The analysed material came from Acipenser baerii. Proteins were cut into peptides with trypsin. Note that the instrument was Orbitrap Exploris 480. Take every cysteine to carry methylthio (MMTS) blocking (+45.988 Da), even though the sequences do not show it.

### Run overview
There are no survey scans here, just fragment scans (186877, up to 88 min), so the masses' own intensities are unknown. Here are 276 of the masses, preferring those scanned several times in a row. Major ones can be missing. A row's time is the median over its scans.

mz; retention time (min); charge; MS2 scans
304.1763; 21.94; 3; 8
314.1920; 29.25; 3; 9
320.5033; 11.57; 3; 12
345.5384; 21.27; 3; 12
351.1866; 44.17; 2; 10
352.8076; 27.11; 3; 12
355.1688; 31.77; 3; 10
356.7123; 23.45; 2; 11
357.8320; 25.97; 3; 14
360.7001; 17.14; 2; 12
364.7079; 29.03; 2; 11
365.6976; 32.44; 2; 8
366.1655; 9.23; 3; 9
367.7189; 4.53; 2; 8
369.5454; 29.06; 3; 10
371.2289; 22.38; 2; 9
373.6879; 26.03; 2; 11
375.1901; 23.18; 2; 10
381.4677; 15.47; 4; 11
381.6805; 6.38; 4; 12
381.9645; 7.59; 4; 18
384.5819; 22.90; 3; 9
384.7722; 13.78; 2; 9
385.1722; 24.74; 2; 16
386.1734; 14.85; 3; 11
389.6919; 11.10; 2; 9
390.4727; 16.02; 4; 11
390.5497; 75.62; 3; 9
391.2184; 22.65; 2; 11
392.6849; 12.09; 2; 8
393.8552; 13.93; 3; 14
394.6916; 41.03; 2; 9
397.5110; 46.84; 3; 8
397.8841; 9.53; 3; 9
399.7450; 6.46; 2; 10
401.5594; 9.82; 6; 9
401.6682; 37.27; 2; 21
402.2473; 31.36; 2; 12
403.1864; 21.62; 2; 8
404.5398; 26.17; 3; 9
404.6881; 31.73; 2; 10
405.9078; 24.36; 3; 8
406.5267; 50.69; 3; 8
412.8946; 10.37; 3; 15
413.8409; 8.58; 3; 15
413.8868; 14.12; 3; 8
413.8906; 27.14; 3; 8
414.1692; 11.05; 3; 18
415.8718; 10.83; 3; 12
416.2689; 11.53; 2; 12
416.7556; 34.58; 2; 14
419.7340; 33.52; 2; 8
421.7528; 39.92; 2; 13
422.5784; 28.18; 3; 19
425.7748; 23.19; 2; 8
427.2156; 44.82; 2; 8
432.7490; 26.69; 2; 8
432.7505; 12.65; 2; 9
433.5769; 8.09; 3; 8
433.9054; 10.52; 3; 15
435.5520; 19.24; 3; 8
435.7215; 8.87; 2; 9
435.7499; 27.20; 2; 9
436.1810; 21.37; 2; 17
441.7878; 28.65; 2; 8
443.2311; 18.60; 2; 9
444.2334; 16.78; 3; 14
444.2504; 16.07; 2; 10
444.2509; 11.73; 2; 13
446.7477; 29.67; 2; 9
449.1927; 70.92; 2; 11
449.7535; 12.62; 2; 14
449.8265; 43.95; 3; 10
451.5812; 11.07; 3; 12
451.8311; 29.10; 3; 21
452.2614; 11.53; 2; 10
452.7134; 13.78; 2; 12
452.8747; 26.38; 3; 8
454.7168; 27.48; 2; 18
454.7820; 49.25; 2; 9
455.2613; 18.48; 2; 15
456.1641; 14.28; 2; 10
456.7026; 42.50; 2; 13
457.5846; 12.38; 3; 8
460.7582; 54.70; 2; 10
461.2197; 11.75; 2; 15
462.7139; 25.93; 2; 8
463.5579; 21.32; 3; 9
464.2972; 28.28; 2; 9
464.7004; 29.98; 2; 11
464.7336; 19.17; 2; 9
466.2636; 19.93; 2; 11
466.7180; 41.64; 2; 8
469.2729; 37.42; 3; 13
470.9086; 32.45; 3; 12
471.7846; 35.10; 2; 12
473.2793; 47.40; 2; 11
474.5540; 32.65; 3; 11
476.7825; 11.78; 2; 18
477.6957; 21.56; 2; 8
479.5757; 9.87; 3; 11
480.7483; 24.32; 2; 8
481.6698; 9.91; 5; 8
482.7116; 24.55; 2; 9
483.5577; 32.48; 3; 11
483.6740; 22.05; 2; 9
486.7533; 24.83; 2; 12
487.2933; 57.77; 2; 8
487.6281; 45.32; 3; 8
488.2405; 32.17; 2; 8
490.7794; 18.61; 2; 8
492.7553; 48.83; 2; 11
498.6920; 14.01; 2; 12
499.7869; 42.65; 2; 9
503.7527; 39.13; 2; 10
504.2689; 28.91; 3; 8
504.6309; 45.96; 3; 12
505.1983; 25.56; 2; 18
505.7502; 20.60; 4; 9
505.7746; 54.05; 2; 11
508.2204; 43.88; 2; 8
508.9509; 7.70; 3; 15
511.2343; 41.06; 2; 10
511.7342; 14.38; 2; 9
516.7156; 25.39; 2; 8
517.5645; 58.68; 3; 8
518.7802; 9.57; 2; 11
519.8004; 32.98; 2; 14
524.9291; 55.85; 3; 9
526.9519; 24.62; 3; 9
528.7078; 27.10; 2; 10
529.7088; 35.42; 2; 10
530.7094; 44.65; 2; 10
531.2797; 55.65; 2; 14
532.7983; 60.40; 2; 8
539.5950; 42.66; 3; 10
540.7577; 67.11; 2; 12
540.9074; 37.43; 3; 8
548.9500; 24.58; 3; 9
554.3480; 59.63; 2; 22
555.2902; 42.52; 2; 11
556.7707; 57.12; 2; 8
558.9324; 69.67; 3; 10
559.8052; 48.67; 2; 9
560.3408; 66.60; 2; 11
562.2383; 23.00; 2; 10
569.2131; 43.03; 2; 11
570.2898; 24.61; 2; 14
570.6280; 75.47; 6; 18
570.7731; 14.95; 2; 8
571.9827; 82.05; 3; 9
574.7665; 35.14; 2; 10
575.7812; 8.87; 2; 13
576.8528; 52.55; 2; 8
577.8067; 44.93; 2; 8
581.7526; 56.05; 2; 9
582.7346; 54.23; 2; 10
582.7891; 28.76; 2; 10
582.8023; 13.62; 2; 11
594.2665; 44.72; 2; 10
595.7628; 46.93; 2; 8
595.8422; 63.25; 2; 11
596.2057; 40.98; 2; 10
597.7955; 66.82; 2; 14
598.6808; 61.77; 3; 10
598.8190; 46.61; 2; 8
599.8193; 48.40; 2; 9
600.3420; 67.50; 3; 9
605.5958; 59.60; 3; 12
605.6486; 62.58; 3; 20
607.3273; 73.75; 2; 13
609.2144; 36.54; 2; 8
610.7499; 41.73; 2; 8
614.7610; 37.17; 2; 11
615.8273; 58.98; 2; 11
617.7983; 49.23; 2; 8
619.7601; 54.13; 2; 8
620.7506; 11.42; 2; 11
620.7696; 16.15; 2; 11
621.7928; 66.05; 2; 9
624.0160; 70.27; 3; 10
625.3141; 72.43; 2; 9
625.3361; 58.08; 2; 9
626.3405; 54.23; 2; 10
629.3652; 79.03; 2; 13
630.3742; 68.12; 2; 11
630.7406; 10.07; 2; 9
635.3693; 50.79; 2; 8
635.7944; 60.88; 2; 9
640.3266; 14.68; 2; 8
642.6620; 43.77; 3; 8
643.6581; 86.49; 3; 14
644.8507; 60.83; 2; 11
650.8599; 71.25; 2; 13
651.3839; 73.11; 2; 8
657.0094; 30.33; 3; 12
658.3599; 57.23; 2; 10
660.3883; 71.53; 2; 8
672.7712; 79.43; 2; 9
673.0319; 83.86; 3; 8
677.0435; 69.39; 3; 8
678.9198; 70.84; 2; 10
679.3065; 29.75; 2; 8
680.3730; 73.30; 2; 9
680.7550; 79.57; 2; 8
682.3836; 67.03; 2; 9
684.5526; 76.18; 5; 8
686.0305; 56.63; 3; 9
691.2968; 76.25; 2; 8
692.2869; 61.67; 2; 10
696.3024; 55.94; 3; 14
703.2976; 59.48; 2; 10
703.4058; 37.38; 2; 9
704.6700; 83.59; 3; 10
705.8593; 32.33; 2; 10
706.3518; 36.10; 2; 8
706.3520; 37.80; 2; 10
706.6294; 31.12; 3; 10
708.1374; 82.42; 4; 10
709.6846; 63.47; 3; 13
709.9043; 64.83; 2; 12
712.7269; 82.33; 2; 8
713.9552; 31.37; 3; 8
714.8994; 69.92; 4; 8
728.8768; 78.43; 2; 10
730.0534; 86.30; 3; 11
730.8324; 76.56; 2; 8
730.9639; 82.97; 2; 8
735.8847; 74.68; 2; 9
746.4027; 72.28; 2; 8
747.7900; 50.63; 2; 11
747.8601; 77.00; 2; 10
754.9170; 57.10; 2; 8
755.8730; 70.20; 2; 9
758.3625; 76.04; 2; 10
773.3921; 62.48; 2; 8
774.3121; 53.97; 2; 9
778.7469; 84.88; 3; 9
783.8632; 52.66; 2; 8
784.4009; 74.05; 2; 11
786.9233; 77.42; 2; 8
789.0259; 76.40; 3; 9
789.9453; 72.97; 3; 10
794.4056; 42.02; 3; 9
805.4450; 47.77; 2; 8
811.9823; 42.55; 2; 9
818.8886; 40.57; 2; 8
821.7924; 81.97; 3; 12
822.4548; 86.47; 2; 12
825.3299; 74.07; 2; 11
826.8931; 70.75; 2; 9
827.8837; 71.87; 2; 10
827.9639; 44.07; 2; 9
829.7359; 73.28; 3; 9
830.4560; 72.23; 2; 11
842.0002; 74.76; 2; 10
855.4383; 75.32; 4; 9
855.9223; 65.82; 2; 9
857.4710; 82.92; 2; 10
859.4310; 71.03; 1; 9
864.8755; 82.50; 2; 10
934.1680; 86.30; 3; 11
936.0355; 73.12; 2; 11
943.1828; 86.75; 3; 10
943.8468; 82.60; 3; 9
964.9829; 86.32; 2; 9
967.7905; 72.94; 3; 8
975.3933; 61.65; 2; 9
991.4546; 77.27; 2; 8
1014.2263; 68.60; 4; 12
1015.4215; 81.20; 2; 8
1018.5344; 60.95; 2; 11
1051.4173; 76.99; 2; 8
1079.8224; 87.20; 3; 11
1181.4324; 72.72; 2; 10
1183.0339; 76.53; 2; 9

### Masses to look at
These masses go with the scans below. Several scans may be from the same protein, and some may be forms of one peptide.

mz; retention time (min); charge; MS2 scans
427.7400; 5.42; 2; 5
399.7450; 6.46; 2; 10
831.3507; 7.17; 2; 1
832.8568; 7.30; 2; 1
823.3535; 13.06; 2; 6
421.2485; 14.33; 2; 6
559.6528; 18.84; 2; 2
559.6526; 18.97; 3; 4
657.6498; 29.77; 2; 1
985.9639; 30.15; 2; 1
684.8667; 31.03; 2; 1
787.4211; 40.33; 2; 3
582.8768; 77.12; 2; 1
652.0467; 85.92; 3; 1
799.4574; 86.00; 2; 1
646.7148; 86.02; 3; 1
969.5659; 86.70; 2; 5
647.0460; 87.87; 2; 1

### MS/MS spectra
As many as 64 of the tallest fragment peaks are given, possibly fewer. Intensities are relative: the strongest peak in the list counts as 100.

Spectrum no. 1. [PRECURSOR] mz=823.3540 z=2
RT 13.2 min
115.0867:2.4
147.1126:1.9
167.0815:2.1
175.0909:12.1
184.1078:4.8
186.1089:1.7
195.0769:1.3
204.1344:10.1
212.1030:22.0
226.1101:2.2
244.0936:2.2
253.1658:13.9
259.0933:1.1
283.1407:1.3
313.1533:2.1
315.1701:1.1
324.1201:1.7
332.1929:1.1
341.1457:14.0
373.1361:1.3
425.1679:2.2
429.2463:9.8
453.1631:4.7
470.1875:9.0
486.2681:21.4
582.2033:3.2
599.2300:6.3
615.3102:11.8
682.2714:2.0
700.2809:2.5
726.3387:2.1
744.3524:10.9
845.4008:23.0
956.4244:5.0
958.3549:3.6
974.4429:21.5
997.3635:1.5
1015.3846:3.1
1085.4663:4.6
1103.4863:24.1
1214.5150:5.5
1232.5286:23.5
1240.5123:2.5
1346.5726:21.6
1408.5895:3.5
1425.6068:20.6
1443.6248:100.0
ID: AMPNEEETEEGPQGK
Conf.: very high
Alternatives: none
Marked peaks: y1 at 147.1126, a2 at 175.0909, internal PN-CO at 184.1078, y2 at 204.1344, internal PN at 212.1030, internal NE at 244.0936, internal EE at 259.0933, internal GPQ at 283.1407, y3-NH3 at 315.1701, y3 at 332.1929, internal PNE at 341.1457, internal NEE at 373.1361, y4 at 429.2463, internal PNEE at 470.1875, y5 at 486.2681, internal PNEEE at 599.2300, y6 at 615.3102, internal PNEEET at 700.2809, y7-H2O at 726.3387, y7 at 744.3524, y8 at 845.4008, y9-H2O at 956.4244, y9 at 974.4429, y10-H2O at 1085.4663, y10 at 1103.4863, y11-H2O at 1214.5150, y11 at 1232.5286, y12 at 1346.5726, y13-H2O at 1425.6068, y13 at 1443.6248

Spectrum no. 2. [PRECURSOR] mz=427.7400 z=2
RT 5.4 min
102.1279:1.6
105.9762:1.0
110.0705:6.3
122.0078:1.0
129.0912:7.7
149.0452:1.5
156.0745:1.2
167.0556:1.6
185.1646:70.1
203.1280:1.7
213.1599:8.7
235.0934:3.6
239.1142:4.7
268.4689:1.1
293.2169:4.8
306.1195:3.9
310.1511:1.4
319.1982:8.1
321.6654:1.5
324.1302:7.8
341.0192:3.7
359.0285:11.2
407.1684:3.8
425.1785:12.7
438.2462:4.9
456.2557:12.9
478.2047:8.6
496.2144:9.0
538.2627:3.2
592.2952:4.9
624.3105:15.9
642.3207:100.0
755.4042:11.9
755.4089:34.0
ID: VIGEHTAK
Conf.: high
Alternatives: none
Marked peaks: H immonium at 110.0705, a2 at 185.1646, b2 at 213.1599, internal HT at 239.1142, internal GEH-H2O at 306.1195, internal HTA at 310.1511, y3 at 319.1982, y6++ at 321.6654, internal GEH at 324.1302, internal GEHT at 425.1785, y4-H2O at 438.2462, y4 at 456.2557, y6-H2O at 624.3105, y6 at 642.3207, y7 at 755.4042

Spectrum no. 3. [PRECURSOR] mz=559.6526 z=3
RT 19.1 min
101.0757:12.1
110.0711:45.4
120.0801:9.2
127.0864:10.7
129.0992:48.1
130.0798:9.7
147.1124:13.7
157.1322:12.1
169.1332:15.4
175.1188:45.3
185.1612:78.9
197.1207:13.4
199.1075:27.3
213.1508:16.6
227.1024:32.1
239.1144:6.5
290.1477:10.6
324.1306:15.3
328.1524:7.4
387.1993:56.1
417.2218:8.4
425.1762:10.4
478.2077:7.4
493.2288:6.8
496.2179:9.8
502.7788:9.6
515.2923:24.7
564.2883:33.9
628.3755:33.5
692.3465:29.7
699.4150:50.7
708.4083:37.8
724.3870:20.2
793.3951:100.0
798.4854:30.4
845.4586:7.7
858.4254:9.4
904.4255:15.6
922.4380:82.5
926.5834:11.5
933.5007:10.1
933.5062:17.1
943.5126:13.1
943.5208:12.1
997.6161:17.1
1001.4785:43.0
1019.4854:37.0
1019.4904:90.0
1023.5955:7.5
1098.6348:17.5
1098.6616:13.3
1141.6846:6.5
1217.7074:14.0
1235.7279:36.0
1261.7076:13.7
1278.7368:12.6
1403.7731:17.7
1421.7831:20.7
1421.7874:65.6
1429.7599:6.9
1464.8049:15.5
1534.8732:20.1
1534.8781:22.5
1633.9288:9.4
ID: no reliable match

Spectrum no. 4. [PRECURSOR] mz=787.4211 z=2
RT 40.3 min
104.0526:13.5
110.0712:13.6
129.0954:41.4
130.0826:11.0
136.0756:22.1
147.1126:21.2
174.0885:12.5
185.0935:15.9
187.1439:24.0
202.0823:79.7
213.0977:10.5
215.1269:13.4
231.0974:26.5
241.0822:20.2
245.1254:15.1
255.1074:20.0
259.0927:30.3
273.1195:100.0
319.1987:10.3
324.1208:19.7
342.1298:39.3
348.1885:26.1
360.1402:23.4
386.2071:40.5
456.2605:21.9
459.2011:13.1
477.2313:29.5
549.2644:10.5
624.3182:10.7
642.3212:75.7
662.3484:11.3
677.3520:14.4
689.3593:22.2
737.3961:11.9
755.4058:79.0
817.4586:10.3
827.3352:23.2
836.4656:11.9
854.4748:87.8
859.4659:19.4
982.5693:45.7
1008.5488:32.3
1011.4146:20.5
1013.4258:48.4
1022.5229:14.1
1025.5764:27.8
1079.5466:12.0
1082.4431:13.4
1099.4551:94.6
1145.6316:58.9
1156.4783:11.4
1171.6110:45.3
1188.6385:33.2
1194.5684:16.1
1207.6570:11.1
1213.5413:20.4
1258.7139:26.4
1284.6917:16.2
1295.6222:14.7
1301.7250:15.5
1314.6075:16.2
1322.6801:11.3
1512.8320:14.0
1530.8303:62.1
Against scan 2, the neutral mass is about 719.36 Da heavier. The peaks in common include that scan's y3, y4, y6 and y7.
ID: NSALYK(carb)VIGEHTAK
Conf.: high
Alternatives: none
Marked peaks: H immonium at 110.0712, Y immonium at 136.0756, y1 at 147.1126, a2 at 174.0885, b2 at 202.0823, a3 at 245.1254, b3-H2O at 255.1074, b3 at 273.1195, y3 at 319.1987, b4 at 386.2071, y4 at 456.2605, b5 at 549.2644, y6 at 642.3212, y7-H2O at 737.3961, y7 at 755.4058, y8-H2O at 836.4656, y8 at 854.4748, y9-NH3 at 1008.5488, y9 at 1025.5764, y10-NH3 at 1171.6110, y10 at 1188.6385, y11-NH3 at 1284.6917, y11 at 1301.7250

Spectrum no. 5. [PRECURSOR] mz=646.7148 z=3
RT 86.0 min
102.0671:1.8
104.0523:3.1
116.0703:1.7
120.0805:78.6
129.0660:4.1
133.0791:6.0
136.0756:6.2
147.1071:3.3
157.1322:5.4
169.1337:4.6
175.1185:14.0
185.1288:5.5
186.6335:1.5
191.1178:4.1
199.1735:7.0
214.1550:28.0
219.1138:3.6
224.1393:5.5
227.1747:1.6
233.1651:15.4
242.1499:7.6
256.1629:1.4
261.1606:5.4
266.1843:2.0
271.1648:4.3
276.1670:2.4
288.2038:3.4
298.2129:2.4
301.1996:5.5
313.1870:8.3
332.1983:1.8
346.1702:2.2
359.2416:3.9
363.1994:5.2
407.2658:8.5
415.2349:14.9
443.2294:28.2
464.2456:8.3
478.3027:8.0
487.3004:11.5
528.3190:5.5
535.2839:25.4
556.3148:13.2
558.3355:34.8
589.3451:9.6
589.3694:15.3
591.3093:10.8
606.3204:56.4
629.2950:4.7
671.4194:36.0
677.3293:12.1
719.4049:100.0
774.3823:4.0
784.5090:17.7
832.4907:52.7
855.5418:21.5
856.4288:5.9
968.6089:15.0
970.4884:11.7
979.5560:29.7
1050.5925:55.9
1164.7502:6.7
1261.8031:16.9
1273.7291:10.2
ID: FLGDLMPPVLAIIAQAIR
Conf.: very high
Alternatives: none
Marked peaks: M immonium at 104.0523, F immonium at 120.0805, y1 at 175.1185, a2 at 233.1651, b2 at 261.1606, y2 at 288.2038, internal LAI at 298.2129, y3 at 359.2416, internal PPVL at 407.2658, internal PPVLA at 478.3027, y4 at 487.3004, y5 at 558.3355, y6 at 671.4194, b6 at 677.3293, b7 at 774.3823, y7 at 784.5090, y8 at 855.5418, y9 at 968.6089, y11 at 1164.7502, y12 at 1261.8031
Likely also present: QIAFILAATSTR/2 at m/z 646.37, with b2 at 242.1499, y2 at 276.1670, b3 at 313.1870, y3 at 363.1994, y4 at 464.2456, y5 at 535.2839, y6 at 606.3204, y7 at 719.4049, y8 at 832.4907, y9 at 979.5560, y10 at 1050.5925

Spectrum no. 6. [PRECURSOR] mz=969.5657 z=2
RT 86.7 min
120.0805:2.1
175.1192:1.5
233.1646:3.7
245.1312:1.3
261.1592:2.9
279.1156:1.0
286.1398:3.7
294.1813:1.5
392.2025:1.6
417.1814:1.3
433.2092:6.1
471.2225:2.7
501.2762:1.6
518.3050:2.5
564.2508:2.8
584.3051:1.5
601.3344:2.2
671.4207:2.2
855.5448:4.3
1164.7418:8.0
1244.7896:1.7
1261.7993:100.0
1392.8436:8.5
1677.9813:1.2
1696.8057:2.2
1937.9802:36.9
Same neutral mass as scan 5, in a different charge state. Recurring here: that scan's b2, y1, y6, y8, y11 and y12.
ID: FLGDLMPPVLAIIAQAIR
Conf.: high
Alternatives: none
Marked peaks: F immonium at 120.0805, y1 at 175.1192, a2 at 233.1646, internal LM at 245.1312, b2 at 261.1592, internal LGD at 286.1398, internal PPV at 294.1813, internal GDLM at 417.1814, b4 at 433.2092, y6 at 671.4207, y8 at 855.5448, y11 at 1164.7418, y12 at 1261.7993, y13 at 1392.8436, y16 at 1677.9813

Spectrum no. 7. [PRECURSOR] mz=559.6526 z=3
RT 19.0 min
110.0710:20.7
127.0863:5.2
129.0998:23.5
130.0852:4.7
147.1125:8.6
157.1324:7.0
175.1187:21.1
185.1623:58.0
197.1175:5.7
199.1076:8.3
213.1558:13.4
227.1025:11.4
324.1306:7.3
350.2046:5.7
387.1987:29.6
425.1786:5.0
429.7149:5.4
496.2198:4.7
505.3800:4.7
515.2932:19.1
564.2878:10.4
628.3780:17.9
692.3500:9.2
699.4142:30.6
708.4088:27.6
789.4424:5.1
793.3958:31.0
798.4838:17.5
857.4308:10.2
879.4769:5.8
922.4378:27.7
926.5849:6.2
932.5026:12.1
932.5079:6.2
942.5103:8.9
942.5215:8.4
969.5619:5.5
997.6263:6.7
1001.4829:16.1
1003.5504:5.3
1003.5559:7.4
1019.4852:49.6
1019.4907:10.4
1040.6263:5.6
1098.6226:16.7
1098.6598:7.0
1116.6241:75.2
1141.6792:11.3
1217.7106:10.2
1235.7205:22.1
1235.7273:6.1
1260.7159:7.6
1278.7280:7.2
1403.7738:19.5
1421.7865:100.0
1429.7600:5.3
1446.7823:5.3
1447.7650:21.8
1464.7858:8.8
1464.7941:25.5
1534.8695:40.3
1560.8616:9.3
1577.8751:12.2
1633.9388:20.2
Relative to scan 2, the neutral mass is about 822.47 Da heavier. Moved by the same mass: scan 2's y3 to 1141.6792 (y10 here), y4 to 1278.7280 (y11 here), y6 to 1464.7941 (y13 here), y7 to 1577.8751 (y14 here).
ID: VIGEHTAK(carb)VALKPDR
Conf.: moderate
Alternatives: none
Marked peaks: H immonium at 110.0710, y1 at 175.1187, a2 at 185.1623, internal GEH at 324.1306, y3 at 387.1987, internal GEHT at 425.1786, y4 at 515.2932, y5 at 628.3780, y6 at 699.4142, y14++ at 789.4424, y7 at 798.4838, b8 at 879.4769, y9 at 1040.6263, y10 at 1141.6792, y11-H2O at 1260.7159, y11 at 1278.7280, y13-H2O at 1446.7823, y13-NH3 at 1447.7650, y13 at 1464.7941, y14-NH3 at 1560.8616, y14 at 1577.8751

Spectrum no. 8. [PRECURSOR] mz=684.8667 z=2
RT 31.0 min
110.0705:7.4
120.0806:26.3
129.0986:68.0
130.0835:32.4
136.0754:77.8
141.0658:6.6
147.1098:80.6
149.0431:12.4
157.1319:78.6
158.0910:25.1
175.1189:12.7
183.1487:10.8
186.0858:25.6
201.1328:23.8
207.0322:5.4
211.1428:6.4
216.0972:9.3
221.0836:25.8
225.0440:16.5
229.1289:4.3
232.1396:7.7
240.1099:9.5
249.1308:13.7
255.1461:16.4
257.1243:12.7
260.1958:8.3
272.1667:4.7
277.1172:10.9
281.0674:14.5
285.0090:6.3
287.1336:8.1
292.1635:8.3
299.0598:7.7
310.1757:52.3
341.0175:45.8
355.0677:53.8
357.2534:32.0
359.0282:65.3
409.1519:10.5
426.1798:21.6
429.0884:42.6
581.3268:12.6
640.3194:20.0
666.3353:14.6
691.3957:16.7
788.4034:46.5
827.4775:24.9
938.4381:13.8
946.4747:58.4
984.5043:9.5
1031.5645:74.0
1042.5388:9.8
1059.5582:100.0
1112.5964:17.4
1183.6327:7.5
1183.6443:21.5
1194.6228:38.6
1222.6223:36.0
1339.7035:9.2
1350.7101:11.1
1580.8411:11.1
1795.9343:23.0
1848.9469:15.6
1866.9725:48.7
ID: NAAFIRN(deam)SALYK
Conf.: very high
Alternatives: none
Marked peaks: F immonium at 120.0806, Y immonium at 136.0754, a2 at 158.0910, b2 at 186.0858, a3 at 229.1289, b3 at 257.1243, y2-H2O at 292.1635, y2 at 310.1757, y5 at 581.3268, b7 at 788.4034, b9 at 946.4747, a10 at 1031.5645, b10-NH3 at 1042.5388, b10 at 1059.5582, y9 at 1112.5964, y10 at 1183.6443, a11 at 1194.6228, b11 at 1222.6223

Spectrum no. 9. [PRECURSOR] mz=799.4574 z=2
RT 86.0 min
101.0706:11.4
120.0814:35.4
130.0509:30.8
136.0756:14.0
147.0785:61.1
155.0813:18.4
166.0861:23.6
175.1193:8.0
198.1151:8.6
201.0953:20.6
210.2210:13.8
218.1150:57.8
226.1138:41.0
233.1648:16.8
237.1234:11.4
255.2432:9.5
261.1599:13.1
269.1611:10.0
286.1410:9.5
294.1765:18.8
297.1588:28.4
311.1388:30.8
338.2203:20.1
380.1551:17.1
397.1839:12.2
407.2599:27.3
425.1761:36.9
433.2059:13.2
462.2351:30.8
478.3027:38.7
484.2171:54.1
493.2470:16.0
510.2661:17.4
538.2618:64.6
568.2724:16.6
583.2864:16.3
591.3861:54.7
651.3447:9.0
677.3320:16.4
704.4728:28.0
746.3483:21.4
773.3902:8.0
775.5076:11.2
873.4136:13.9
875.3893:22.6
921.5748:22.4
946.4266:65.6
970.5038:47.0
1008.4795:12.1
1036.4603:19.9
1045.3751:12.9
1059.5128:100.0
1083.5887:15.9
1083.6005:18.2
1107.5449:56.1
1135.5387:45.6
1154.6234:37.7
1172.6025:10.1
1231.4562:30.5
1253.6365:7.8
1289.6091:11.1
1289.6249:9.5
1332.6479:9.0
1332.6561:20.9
Relative to scan 6, this peptide measures about 340.22 Da lighter. The peaks in common include that scan's b2 and b4. Shifted by that mass: that scan's y12 to 921.5748 (y9 here).
ID: FLGDLMPPVLAIIAQ
Conf.: very high
Alternatives: none
Marked peaks: Q immonium at 101.0706, F immonium at 120.0814, y1-NH3 at 130.0509, y1 at 147.0785, y2 at 218.1150, a2 at 233.1648, b2 at 261.1599, internal LGD at 286.1410, b4 at 433.2059, internal PPVLA at 478.3027, internal PPVLAI at 591.3861, b6 at 677.3320, y9 at 921.5748, b9 at 970.5038, b10 at 1083.5887, b11 at 1154.6234

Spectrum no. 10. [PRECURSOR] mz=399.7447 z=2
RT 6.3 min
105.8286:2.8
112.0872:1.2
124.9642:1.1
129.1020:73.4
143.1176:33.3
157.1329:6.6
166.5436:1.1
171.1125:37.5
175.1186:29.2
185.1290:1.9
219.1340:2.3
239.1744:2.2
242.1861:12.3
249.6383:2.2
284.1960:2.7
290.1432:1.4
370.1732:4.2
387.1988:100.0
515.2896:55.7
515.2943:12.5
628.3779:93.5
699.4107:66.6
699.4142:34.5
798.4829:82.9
ID: VALKPDR
Conf.: very high
Alternatives: none
Marked peaks: R-NH3 immonium at 112.0872, a2 at 143.1176, internal AL-CO at 157.1329, b2 at 171.1125, y1 at 175.1186, internal AL at 185.1290, internal LK at 242.1861, y4-NH3++ at 249.6383, b3 at 284.1960, y2 at 290.1432, y3-NH3 at 370.1732, y3 at 387.1988, y4 at 515.2943, y5 at 628.3779, y6 at 699.4142, p at 798.4829

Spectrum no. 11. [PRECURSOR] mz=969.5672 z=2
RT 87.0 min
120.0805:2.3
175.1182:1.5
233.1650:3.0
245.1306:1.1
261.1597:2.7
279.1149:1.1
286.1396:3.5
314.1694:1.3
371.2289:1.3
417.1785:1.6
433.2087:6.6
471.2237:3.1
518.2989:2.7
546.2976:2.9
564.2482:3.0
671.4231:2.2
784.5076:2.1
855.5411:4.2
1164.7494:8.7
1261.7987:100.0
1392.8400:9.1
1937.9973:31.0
The same neutral mass as scan 5, at another charge. Recurring here: that scan's b2, y1, y6, y7, y8, y11 and y12.
ID: FLGDLMPPVLAIIAQAIR
Conf.: very high
Alternatives: none
Marked peaks: F immonium at 120.0805, y1 at 175.1182, a2 at 233.1650, internal LM at 245.1306, b2 at 261.1597, internal LGD at 286.1396, internal GDLM at 417.1785, b4 at 433.2087, a5 at 518.2989, b5 at 546.2976, y6 at 671.4231, y7 at 784.5076, y8 at 855.5411, y11 at 1164.7494, y12 at 1261.7987, y13 at 1392.8400

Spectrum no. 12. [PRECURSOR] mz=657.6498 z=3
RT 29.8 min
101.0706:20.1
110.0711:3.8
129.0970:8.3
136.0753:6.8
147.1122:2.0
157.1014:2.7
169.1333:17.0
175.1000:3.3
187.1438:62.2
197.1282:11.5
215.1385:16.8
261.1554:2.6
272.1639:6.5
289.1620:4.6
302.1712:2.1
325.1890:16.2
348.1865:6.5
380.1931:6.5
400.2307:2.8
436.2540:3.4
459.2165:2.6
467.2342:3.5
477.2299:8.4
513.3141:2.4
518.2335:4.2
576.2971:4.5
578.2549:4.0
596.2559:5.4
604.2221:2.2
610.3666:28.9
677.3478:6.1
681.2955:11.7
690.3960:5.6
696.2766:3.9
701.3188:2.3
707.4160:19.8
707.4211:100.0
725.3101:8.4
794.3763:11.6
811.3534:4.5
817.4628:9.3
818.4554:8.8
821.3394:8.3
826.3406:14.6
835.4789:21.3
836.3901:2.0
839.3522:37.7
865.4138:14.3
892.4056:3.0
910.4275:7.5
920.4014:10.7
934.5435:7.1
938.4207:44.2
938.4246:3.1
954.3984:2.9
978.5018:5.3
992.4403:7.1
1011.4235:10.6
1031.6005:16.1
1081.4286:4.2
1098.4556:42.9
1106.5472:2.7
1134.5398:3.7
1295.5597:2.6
ID: SDGKQQGYQIAIYNDNR via the M+1 peak
Conf.: high
Alternatives: none
Marked peaks: Q immonium at 101.0706, Y immonium at 136.0753, y2 at 289.1620, y4 at 518.2335, y5 at 681.2955, b7 at 701.3188, y6 at 794.3763, y7 at 865.4138, y8 at 978.5018, b9 at 992.4403, y9 at 1106.5472

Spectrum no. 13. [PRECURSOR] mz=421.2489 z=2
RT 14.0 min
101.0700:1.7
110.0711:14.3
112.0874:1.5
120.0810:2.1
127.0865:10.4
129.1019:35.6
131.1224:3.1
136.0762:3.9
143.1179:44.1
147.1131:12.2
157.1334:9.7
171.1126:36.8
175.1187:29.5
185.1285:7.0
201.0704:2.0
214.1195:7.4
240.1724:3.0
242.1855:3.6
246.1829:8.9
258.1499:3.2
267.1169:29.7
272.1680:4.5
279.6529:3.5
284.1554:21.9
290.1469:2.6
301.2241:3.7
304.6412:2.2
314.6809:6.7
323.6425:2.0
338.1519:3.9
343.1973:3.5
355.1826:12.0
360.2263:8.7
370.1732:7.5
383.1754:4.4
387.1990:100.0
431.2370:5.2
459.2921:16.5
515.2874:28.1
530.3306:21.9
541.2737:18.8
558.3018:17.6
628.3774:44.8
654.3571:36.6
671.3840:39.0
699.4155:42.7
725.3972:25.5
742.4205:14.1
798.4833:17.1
Relative to scan 10, this peptide measures about 43.01 Da heavier. The peaks in common include that scan's b2, y1, y2 and y3. Shifted by that mass: that scan's y4 to 558.3018, y5 to 671.3840, y6 to 742.4205.
ID: VALK(carb)PDR
Conf.: high
Alternatives: none
Marked peaks: R-NH3 immonium at 112.0874, a2 at 143.1179, internal AL-CO at 157.1334, b2 at 171.1126, y1 at 175.1187, internal AL at 185.1285, y4++ at 279.6529, y2 at 290.1469, y3-NH3 at 370.1732, y3 at 387.1990, y4-NH3 at 541.2737, y4 at 558.3018, y5-NH3 at 654.3571, y5 at 671.3840, y6-NH3 at 725.3972, y6 at 742.4205

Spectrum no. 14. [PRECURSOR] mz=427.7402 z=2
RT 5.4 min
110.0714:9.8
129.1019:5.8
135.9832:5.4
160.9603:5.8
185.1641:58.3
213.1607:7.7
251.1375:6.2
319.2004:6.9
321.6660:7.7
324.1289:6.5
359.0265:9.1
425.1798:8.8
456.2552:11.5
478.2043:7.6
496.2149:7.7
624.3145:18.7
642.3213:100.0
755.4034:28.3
The same precursor as scan 2 and at about the same time. The peaks in common include scan 2's b2, y3, y4, y6, y6++ and y7.
ID: VIGEHTAK
Conf.: high
Alternatives: none
Marked peaks: H immonium at 110.0714, y1-H2O at 129.1019, a2 at 185.1641, b2 at 213.1607, y3 at 319.2004, y6++ at 321.6660, internal GEH at 324.1289, internal GEHT at 425.1798, y4 at 456.2552, y6-H2O at 624.3145, y6 at 642.3213, y7 at 755.4034

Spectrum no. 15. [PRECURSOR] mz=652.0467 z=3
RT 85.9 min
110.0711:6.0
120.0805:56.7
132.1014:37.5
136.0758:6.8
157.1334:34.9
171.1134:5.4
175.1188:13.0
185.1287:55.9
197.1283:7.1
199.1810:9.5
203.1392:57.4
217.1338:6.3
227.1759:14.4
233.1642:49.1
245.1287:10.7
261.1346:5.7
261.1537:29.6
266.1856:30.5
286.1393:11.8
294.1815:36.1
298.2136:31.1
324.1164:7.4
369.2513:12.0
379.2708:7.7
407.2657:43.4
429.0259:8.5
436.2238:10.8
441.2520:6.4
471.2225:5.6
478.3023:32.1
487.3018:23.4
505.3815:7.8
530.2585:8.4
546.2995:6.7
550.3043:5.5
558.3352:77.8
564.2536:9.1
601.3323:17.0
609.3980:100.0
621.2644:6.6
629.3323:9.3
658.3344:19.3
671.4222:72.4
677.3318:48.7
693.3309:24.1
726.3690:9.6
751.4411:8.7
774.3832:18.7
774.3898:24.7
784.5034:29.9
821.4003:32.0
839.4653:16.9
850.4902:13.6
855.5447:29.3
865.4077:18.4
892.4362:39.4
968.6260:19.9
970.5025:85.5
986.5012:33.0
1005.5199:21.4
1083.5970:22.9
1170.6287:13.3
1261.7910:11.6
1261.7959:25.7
Against scan 5, this peptide measures about 16.00 Da heavier. Shared peaks include scan 5's y1, y4, y5, y6, y7, y8, y9 and y12. Shifted by that mass: scan 5's b6 to 693.3309.
ID: FLGDLM(ox)PPVLAIIAQAIR
Conf.: very high
Alternatives: none
Marked peaks: F immonium at 120.0805, y1 at 175.1188, a2 at 233.1642, internal LGD at 286.1393, internal PPV at 294.1815, internal LAI at 298.2136, internal AIIA at 369.2513, internal PPVL at 407.2657, internal PPVLA at 478.3023, y4 at 487.3018, b5 at 546.2995, y5 at 558.3352, b6-CH4SO at 629.3323, y6 at 671.4222, b6 at 693.3309, y7 at 784.5034, y8 at 855.5447, y9 at 968.6260, b9 at 986.5012, b11 at 1170.6287, y12 at 1261.7959

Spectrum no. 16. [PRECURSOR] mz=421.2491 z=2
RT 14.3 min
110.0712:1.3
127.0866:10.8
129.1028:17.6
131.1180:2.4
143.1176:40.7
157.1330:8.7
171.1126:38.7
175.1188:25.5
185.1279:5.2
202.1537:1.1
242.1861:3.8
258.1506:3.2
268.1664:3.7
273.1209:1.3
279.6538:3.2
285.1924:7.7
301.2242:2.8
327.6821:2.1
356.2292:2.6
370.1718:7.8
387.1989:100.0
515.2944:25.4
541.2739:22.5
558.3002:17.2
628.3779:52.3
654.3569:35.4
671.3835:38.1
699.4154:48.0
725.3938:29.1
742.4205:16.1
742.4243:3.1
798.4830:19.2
The same precursor as scan 13 and at about the same time. Shared peaks include scan 13's b2, y1, y3, y4, y4++, y5 and y6.
ID: VALK(carb)PDR
Conf.: high
Alternatives: none
Marked peaks: a2 at 143.1176, internal AL-CO at 157.1330, b2 at 171.1126, y1 at 175.1188, internal AL at 185.1279, b5-NH3++ at 268.1664, y2-NH3 at 273.1209, y4++ at 279.6538, internal LK(carb) at 285.1924, y5-NH3++ at 327.6821, internal ALK(carb) at 356.2292, y3-NH3 at 370.1718, y3 at 387.1989, y4-NH3 at 541.2739, y4 at 558.3002, y5-NH3 at 654.3569, y5 at 671.3835, y6-NH3 at 725.3938, y6 at 742.4205

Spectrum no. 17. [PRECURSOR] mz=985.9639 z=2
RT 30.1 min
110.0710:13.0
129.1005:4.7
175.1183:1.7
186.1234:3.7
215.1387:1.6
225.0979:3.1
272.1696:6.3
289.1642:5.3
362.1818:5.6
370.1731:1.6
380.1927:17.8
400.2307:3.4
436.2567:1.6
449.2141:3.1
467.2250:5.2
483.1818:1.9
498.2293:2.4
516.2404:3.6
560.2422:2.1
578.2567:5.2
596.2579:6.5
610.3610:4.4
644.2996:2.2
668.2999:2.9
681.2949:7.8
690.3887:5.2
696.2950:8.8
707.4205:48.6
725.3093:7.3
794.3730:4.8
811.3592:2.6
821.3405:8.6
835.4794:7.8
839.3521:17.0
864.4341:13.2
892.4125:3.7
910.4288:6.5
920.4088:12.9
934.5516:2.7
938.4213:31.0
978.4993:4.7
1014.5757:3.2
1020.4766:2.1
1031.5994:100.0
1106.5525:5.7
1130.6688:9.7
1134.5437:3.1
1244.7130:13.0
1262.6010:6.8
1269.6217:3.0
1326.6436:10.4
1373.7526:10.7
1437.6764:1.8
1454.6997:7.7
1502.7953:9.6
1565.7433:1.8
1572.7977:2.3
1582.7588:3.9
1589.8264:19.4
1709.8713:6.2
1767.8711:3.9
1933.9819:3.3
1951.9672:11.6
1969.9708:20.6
ID: SDGKQQGYQIAIYNDNR via the M+1 peak
Conf.: high
Alternatives: none
Marked peaks: y1 at 175.1183, y2 at 289.1642, b4-H2O at 370.1731, b5-H2O at 498.2293, b5 at 516.2404, b6 at 644.2996, y5 at 681.2949, y6 at 794.3730, y8 at 978.4993, y9 at 1106.5525, y10 at 1269.6217, y11 at 1326.6436, y12-NH3 at 1437.6764, y12 at 1454.6997, y13-NH3 at 1565.7433, y13 at 1582.7588, y15 at 1767.8711

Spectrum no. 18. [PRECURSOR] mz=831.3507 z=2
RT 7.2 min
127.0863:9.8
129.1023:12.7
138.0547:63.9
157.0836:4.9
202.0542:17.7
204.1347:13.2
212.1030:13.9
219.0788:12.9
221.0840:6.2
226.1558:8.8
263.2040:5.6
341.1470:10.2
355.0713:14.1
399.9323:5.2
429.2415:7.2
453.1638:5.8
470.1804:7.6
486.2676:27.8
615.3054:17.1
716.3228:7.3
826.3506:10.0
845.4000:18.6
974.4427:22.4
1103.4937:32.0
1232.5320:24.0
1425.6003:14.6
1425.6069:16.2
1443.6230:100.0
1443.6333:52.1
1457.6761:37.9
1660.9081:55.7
Compared with scan 1, the neutral mass is about 15.99 Da heavier. The peaks in common include scan 1's y4, y5, y6, y8, y9, y10, y11 and y13.
ID: AM(ox)PNEEETEEGPQGK
Conf.: very high
Alternatives: none
Marked peaks: y1-H2O at 129.1023, y2 at 204.1347, internal PN at 212.1030, b2 at 219.0788, internal PNE at 341.1470, y4 at 429.2415, y5 at 486.2676, y6 at 615.3054, y8 at 845.4000, y9 at 974.4427, y10 at 1103.4937, y11 at 1232.5320, y13-H2O at 1425.6069, y13 at 1443.6230

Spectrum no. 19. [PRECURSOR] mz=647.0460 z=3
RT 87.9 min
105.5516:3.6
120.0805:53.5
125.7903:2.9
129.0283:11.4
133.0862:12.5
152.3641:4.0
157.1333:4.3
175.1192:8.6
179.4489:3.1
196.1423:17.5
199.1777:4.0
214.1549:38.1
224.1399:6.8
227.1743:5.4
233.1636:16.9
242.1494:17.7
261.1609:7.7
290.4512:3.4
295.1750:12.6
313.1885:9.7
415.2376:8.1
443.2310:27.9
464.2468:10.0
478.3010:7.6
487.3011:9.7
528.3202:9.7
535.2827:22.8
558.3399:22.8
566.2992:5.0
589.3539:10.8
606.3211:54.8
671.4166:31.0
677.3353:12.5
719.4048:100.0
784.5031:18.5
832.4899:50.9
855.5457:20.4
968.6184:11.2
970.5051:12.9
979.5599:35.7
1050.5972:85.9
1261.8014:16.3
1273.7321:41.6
ID: FLGDLMPPVLAIIAQAIR via the M+1 peak
Conf.: very high
Alternatives: none
Marked peaks: F immonium at 120.0805, y1 at 175.1192, a2 at 233.1636, b2 at 261.1609, internal IAQ at 313.1885, internal PPVLA at 478.3010, y4 at 487.3011, y5 at 558.3399, y6 at 671.4166, b6 at 677.3353, y7 at 784.5031, y8 at 855.5457, y9 at 968.6184, b9 at 970.5051, y12 at 1261.8014

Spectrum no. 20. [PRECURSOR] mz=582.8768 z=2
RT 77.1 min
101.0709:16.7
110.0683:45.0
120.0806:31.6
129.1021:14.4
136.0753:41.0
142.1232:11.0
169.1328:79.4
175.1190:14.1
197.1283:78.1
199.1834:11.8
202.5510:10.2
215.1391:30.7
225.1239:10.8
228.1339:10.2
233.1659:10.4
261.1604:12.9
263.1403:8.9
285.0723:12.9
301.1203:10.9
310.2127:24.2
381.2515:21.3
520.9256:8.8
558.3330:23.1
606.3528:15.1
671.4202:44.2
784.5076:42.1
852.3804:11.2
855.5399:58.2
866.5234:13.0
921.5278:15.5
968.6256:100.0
Relative to scan 6, this peptide measures about 773.38 Da lighter. Shared peaks include scan 6's y1, y6 and y8.
ID: PVLAIIAQAIR
Conf.: very high
Alternatives: none
Marked peaks: Q immonium at 101.0709, a2 at 169.1328, y1 at 175.1190, b2 at 197.1283, b3 at 310.2127, b4 at 381.2515, y5 at 558.3330, y6 at 671.4202, y7 at 784.5076, y8 at 855.5399, y9 at 968.6256

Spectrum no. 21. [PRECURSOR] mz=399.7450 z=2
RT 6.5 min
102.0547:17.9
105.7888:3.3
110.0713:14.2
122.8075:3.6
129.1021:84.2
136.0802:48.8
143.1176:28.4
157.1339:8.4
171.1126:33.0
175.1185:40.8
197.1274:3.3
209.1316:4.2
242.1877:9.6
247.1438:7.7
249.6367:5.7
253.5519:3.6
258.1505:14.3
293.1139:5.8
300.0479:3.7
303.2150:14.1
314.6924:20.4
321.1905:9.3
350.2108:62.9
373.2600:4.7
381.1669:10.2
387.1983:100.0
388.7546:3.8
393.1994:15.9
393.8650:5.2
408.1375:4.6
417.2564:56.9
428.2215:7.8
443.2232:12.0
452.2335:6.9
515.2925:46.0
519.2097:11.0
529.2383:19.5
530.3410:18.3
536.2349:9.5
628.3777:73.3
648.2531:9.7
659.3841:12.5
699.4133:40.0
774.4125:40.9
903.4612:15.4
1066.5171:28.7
The same precursor as scan 10 and at about the same time. The peaks in common include scan 10's b2, y1, y3, y4, y5 and y6.
ID: VALKPDR
Conf.: very high
Alternatives: none
Marked peaks: a2 at 143.1176, b2 at 171.1126, y1 at 175.1185, internal LK at 242.1877, y4-NH3++ at 249.6367, y4++ at 258.1505, y5++ at 314.6924, y6++ at 350.2108, y3 at 387.1983, y4 at 515.2925, y5 at 628.3777, y6 at 699.4133
Likely also present: KYEDEINKR/3 at m/z 398.87, with y2 at 303.2150, y3 at 417.2564, y4 at 530.3410, b4 at 536.2349, y5 at 659.3841, y6 at 774.4125, y8 at 1066.5171

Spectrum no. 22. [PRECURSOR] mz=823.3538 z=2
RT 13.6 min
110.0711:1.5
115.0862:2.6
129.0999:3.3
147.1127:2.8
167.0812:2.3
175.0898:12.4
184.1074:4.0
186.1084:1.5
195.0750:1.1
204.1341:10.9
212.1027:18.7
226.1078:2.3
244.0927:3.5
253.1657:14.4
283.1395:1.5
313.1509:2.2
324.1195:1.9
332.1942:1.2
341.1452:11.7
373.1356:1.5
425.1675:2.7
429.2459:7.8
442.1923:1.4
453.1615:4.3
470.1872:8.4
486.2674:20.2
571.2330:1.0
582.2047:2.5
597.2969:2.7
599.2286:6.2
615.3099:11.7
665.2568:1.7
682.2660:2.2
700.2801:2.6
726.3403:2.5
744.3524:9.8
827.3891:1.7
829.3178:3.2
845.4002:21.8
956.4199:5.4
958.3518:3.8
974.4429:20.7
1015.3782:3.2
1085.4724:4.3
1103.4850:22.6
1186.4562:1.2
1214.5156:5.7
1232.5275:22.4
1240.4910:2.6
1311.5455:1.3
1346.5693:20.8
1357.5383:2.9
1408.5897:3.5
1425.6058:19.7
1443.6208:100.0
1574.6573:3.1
The same precursor as scan 1 and at about the same time. The peaks in common include scan 1's y6, y7, y8, y9, y10, y11, y12 and y13.
ID: AMPNEEETEEGPQGK
Conf.: very high
Alternatives: none
Marked peaks: y1 at 147.1127, a2 at 175.0898, internal PN-CO at 184.1074, y2 at 204.1341, internal PN at 212.1027, internal NE at 244.0927, internal GPQ at 283.1395, y3 at 332.1942, internal PNE at 341.1452, internal NEE at 373.1356, y4 at 429.2459, internal PNEE at 470.1872, y5 at 486.2674, y6-H2O at 597.2969, internal PNEEE at 599.2286, y6 at 615.3099, internal PNEEET at 700.2801, y7-H2O at 726.3403, y7 at 744.3524, y8-H2O at 827.3891, y8 at 845.4002, y9 at 974.4429, y10-H2O at 1085.4724, y10 at 1103.4850, y11-H2O at 1214.5156, y11 at 1232.5275, y12 at 1346.5693, y13-H2O at 1425.6058, y13 at 1443.6208, y14 at 1574.6573

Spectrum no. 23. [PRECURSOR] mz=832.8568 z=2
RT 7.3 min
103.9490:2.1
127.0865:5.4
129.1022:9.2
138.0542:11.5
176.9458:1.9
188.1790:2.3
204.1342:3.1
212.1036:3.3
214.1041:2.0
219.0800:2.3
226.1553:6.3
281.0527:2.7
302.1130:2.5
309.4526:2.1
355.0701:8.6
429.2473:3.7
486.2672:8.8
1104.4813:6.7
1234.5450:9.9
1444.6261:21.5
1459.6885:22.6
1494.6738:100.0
ID: AM(ox)PNEEETEEGPQGK via the M+3 peak
Conf.: high
Alternatives: none
Marked peaks: y1-H2O at 129.1022, y2 at 204.1342, b2 at 219.0800, y4 at 429.2473, y5 at 486.2672

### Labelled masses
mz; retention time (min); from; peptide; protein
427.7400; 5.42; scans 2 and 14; VIGEHTAK; Vitellogenin (A0A662YPP2)
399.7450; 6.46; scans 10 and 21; VALKPDR; Vitellogenin (A0A662YPP2)
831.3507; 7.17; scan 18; AM(ox)PNEEETEEGPQGK; Vitellogenin (A0A662YPP2)
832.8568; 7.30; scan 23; AM(ox)PNEEETEEGPQGK via the M+3 peak; Vitellogenin (A0A662YPP2)
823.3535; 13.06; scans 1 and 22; AMPNEEETEEGPQGK; Vitellogenin (A0A662YPP2)
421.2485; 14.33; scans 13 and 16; VALK(carb)PDR; Vitellogenin (A0A662YPP2)
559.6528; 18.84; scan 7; VIGEHTAK(carb)VALKPDR (uncertain); Vitellogenin (A0A662YPP2), if the peptide is right
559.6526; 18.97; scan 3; no label; -
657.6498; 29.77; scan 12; SDGKQQGYQIAIYNDNR via the M+1 peak; Vitellogenin (A0A662YPP2)
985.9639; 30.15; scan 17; SDGKQQGYQIAIYNDNR via the M+1 peak; Vitellogenin (A0A662YPP2)
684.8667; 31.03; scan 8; NAAFIRN(deam)SALYK; Vitellogenin (A0A662YPP2)
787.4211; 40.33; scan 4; NSALYK(carb)VIGEHTAK; Vitellogenin (A0A662YPP2)
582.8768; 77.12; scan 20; PVLAIIAQAIR; Vitellogenin (A0A662YPP2)
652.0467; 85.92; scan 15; FLGDLM(ox)PPVLAIIAQAIR; Vitellogenin (A0A662YPP2)
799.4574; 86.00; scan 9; FLGDLMPPVLAIIAQ; Vitellogenin (A0A662YPP2)
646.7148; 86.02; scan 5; FLGDLMPPVLAIIAQAIR; Vitellogenin (A0A662YPP2)
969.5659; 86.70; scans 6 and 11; FLGDLMPPVLAIIAQAIR; Vitellogenin (A0A662YPP2)
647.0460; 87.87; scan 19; FLGDLMPPVLAIIAQAIR via the M+1 peak; Vitellogenin (A0A662YPP2)

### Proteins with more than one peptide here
- Scans 1, 2, 4, 5, 6, 8, 9, 10, 11, 12, 13, 14, 15, 16, 17, 18, 19, 20, 21, 22 and 23: 9 peptides of Vitellogenin (EOD39_12989, A0A662YPP2, Acipenser ruthenus). These scans cover residues 1001-1027, 1057-1071 and 1158-1192 of its 1635 residues. Scan 7 may belong here too.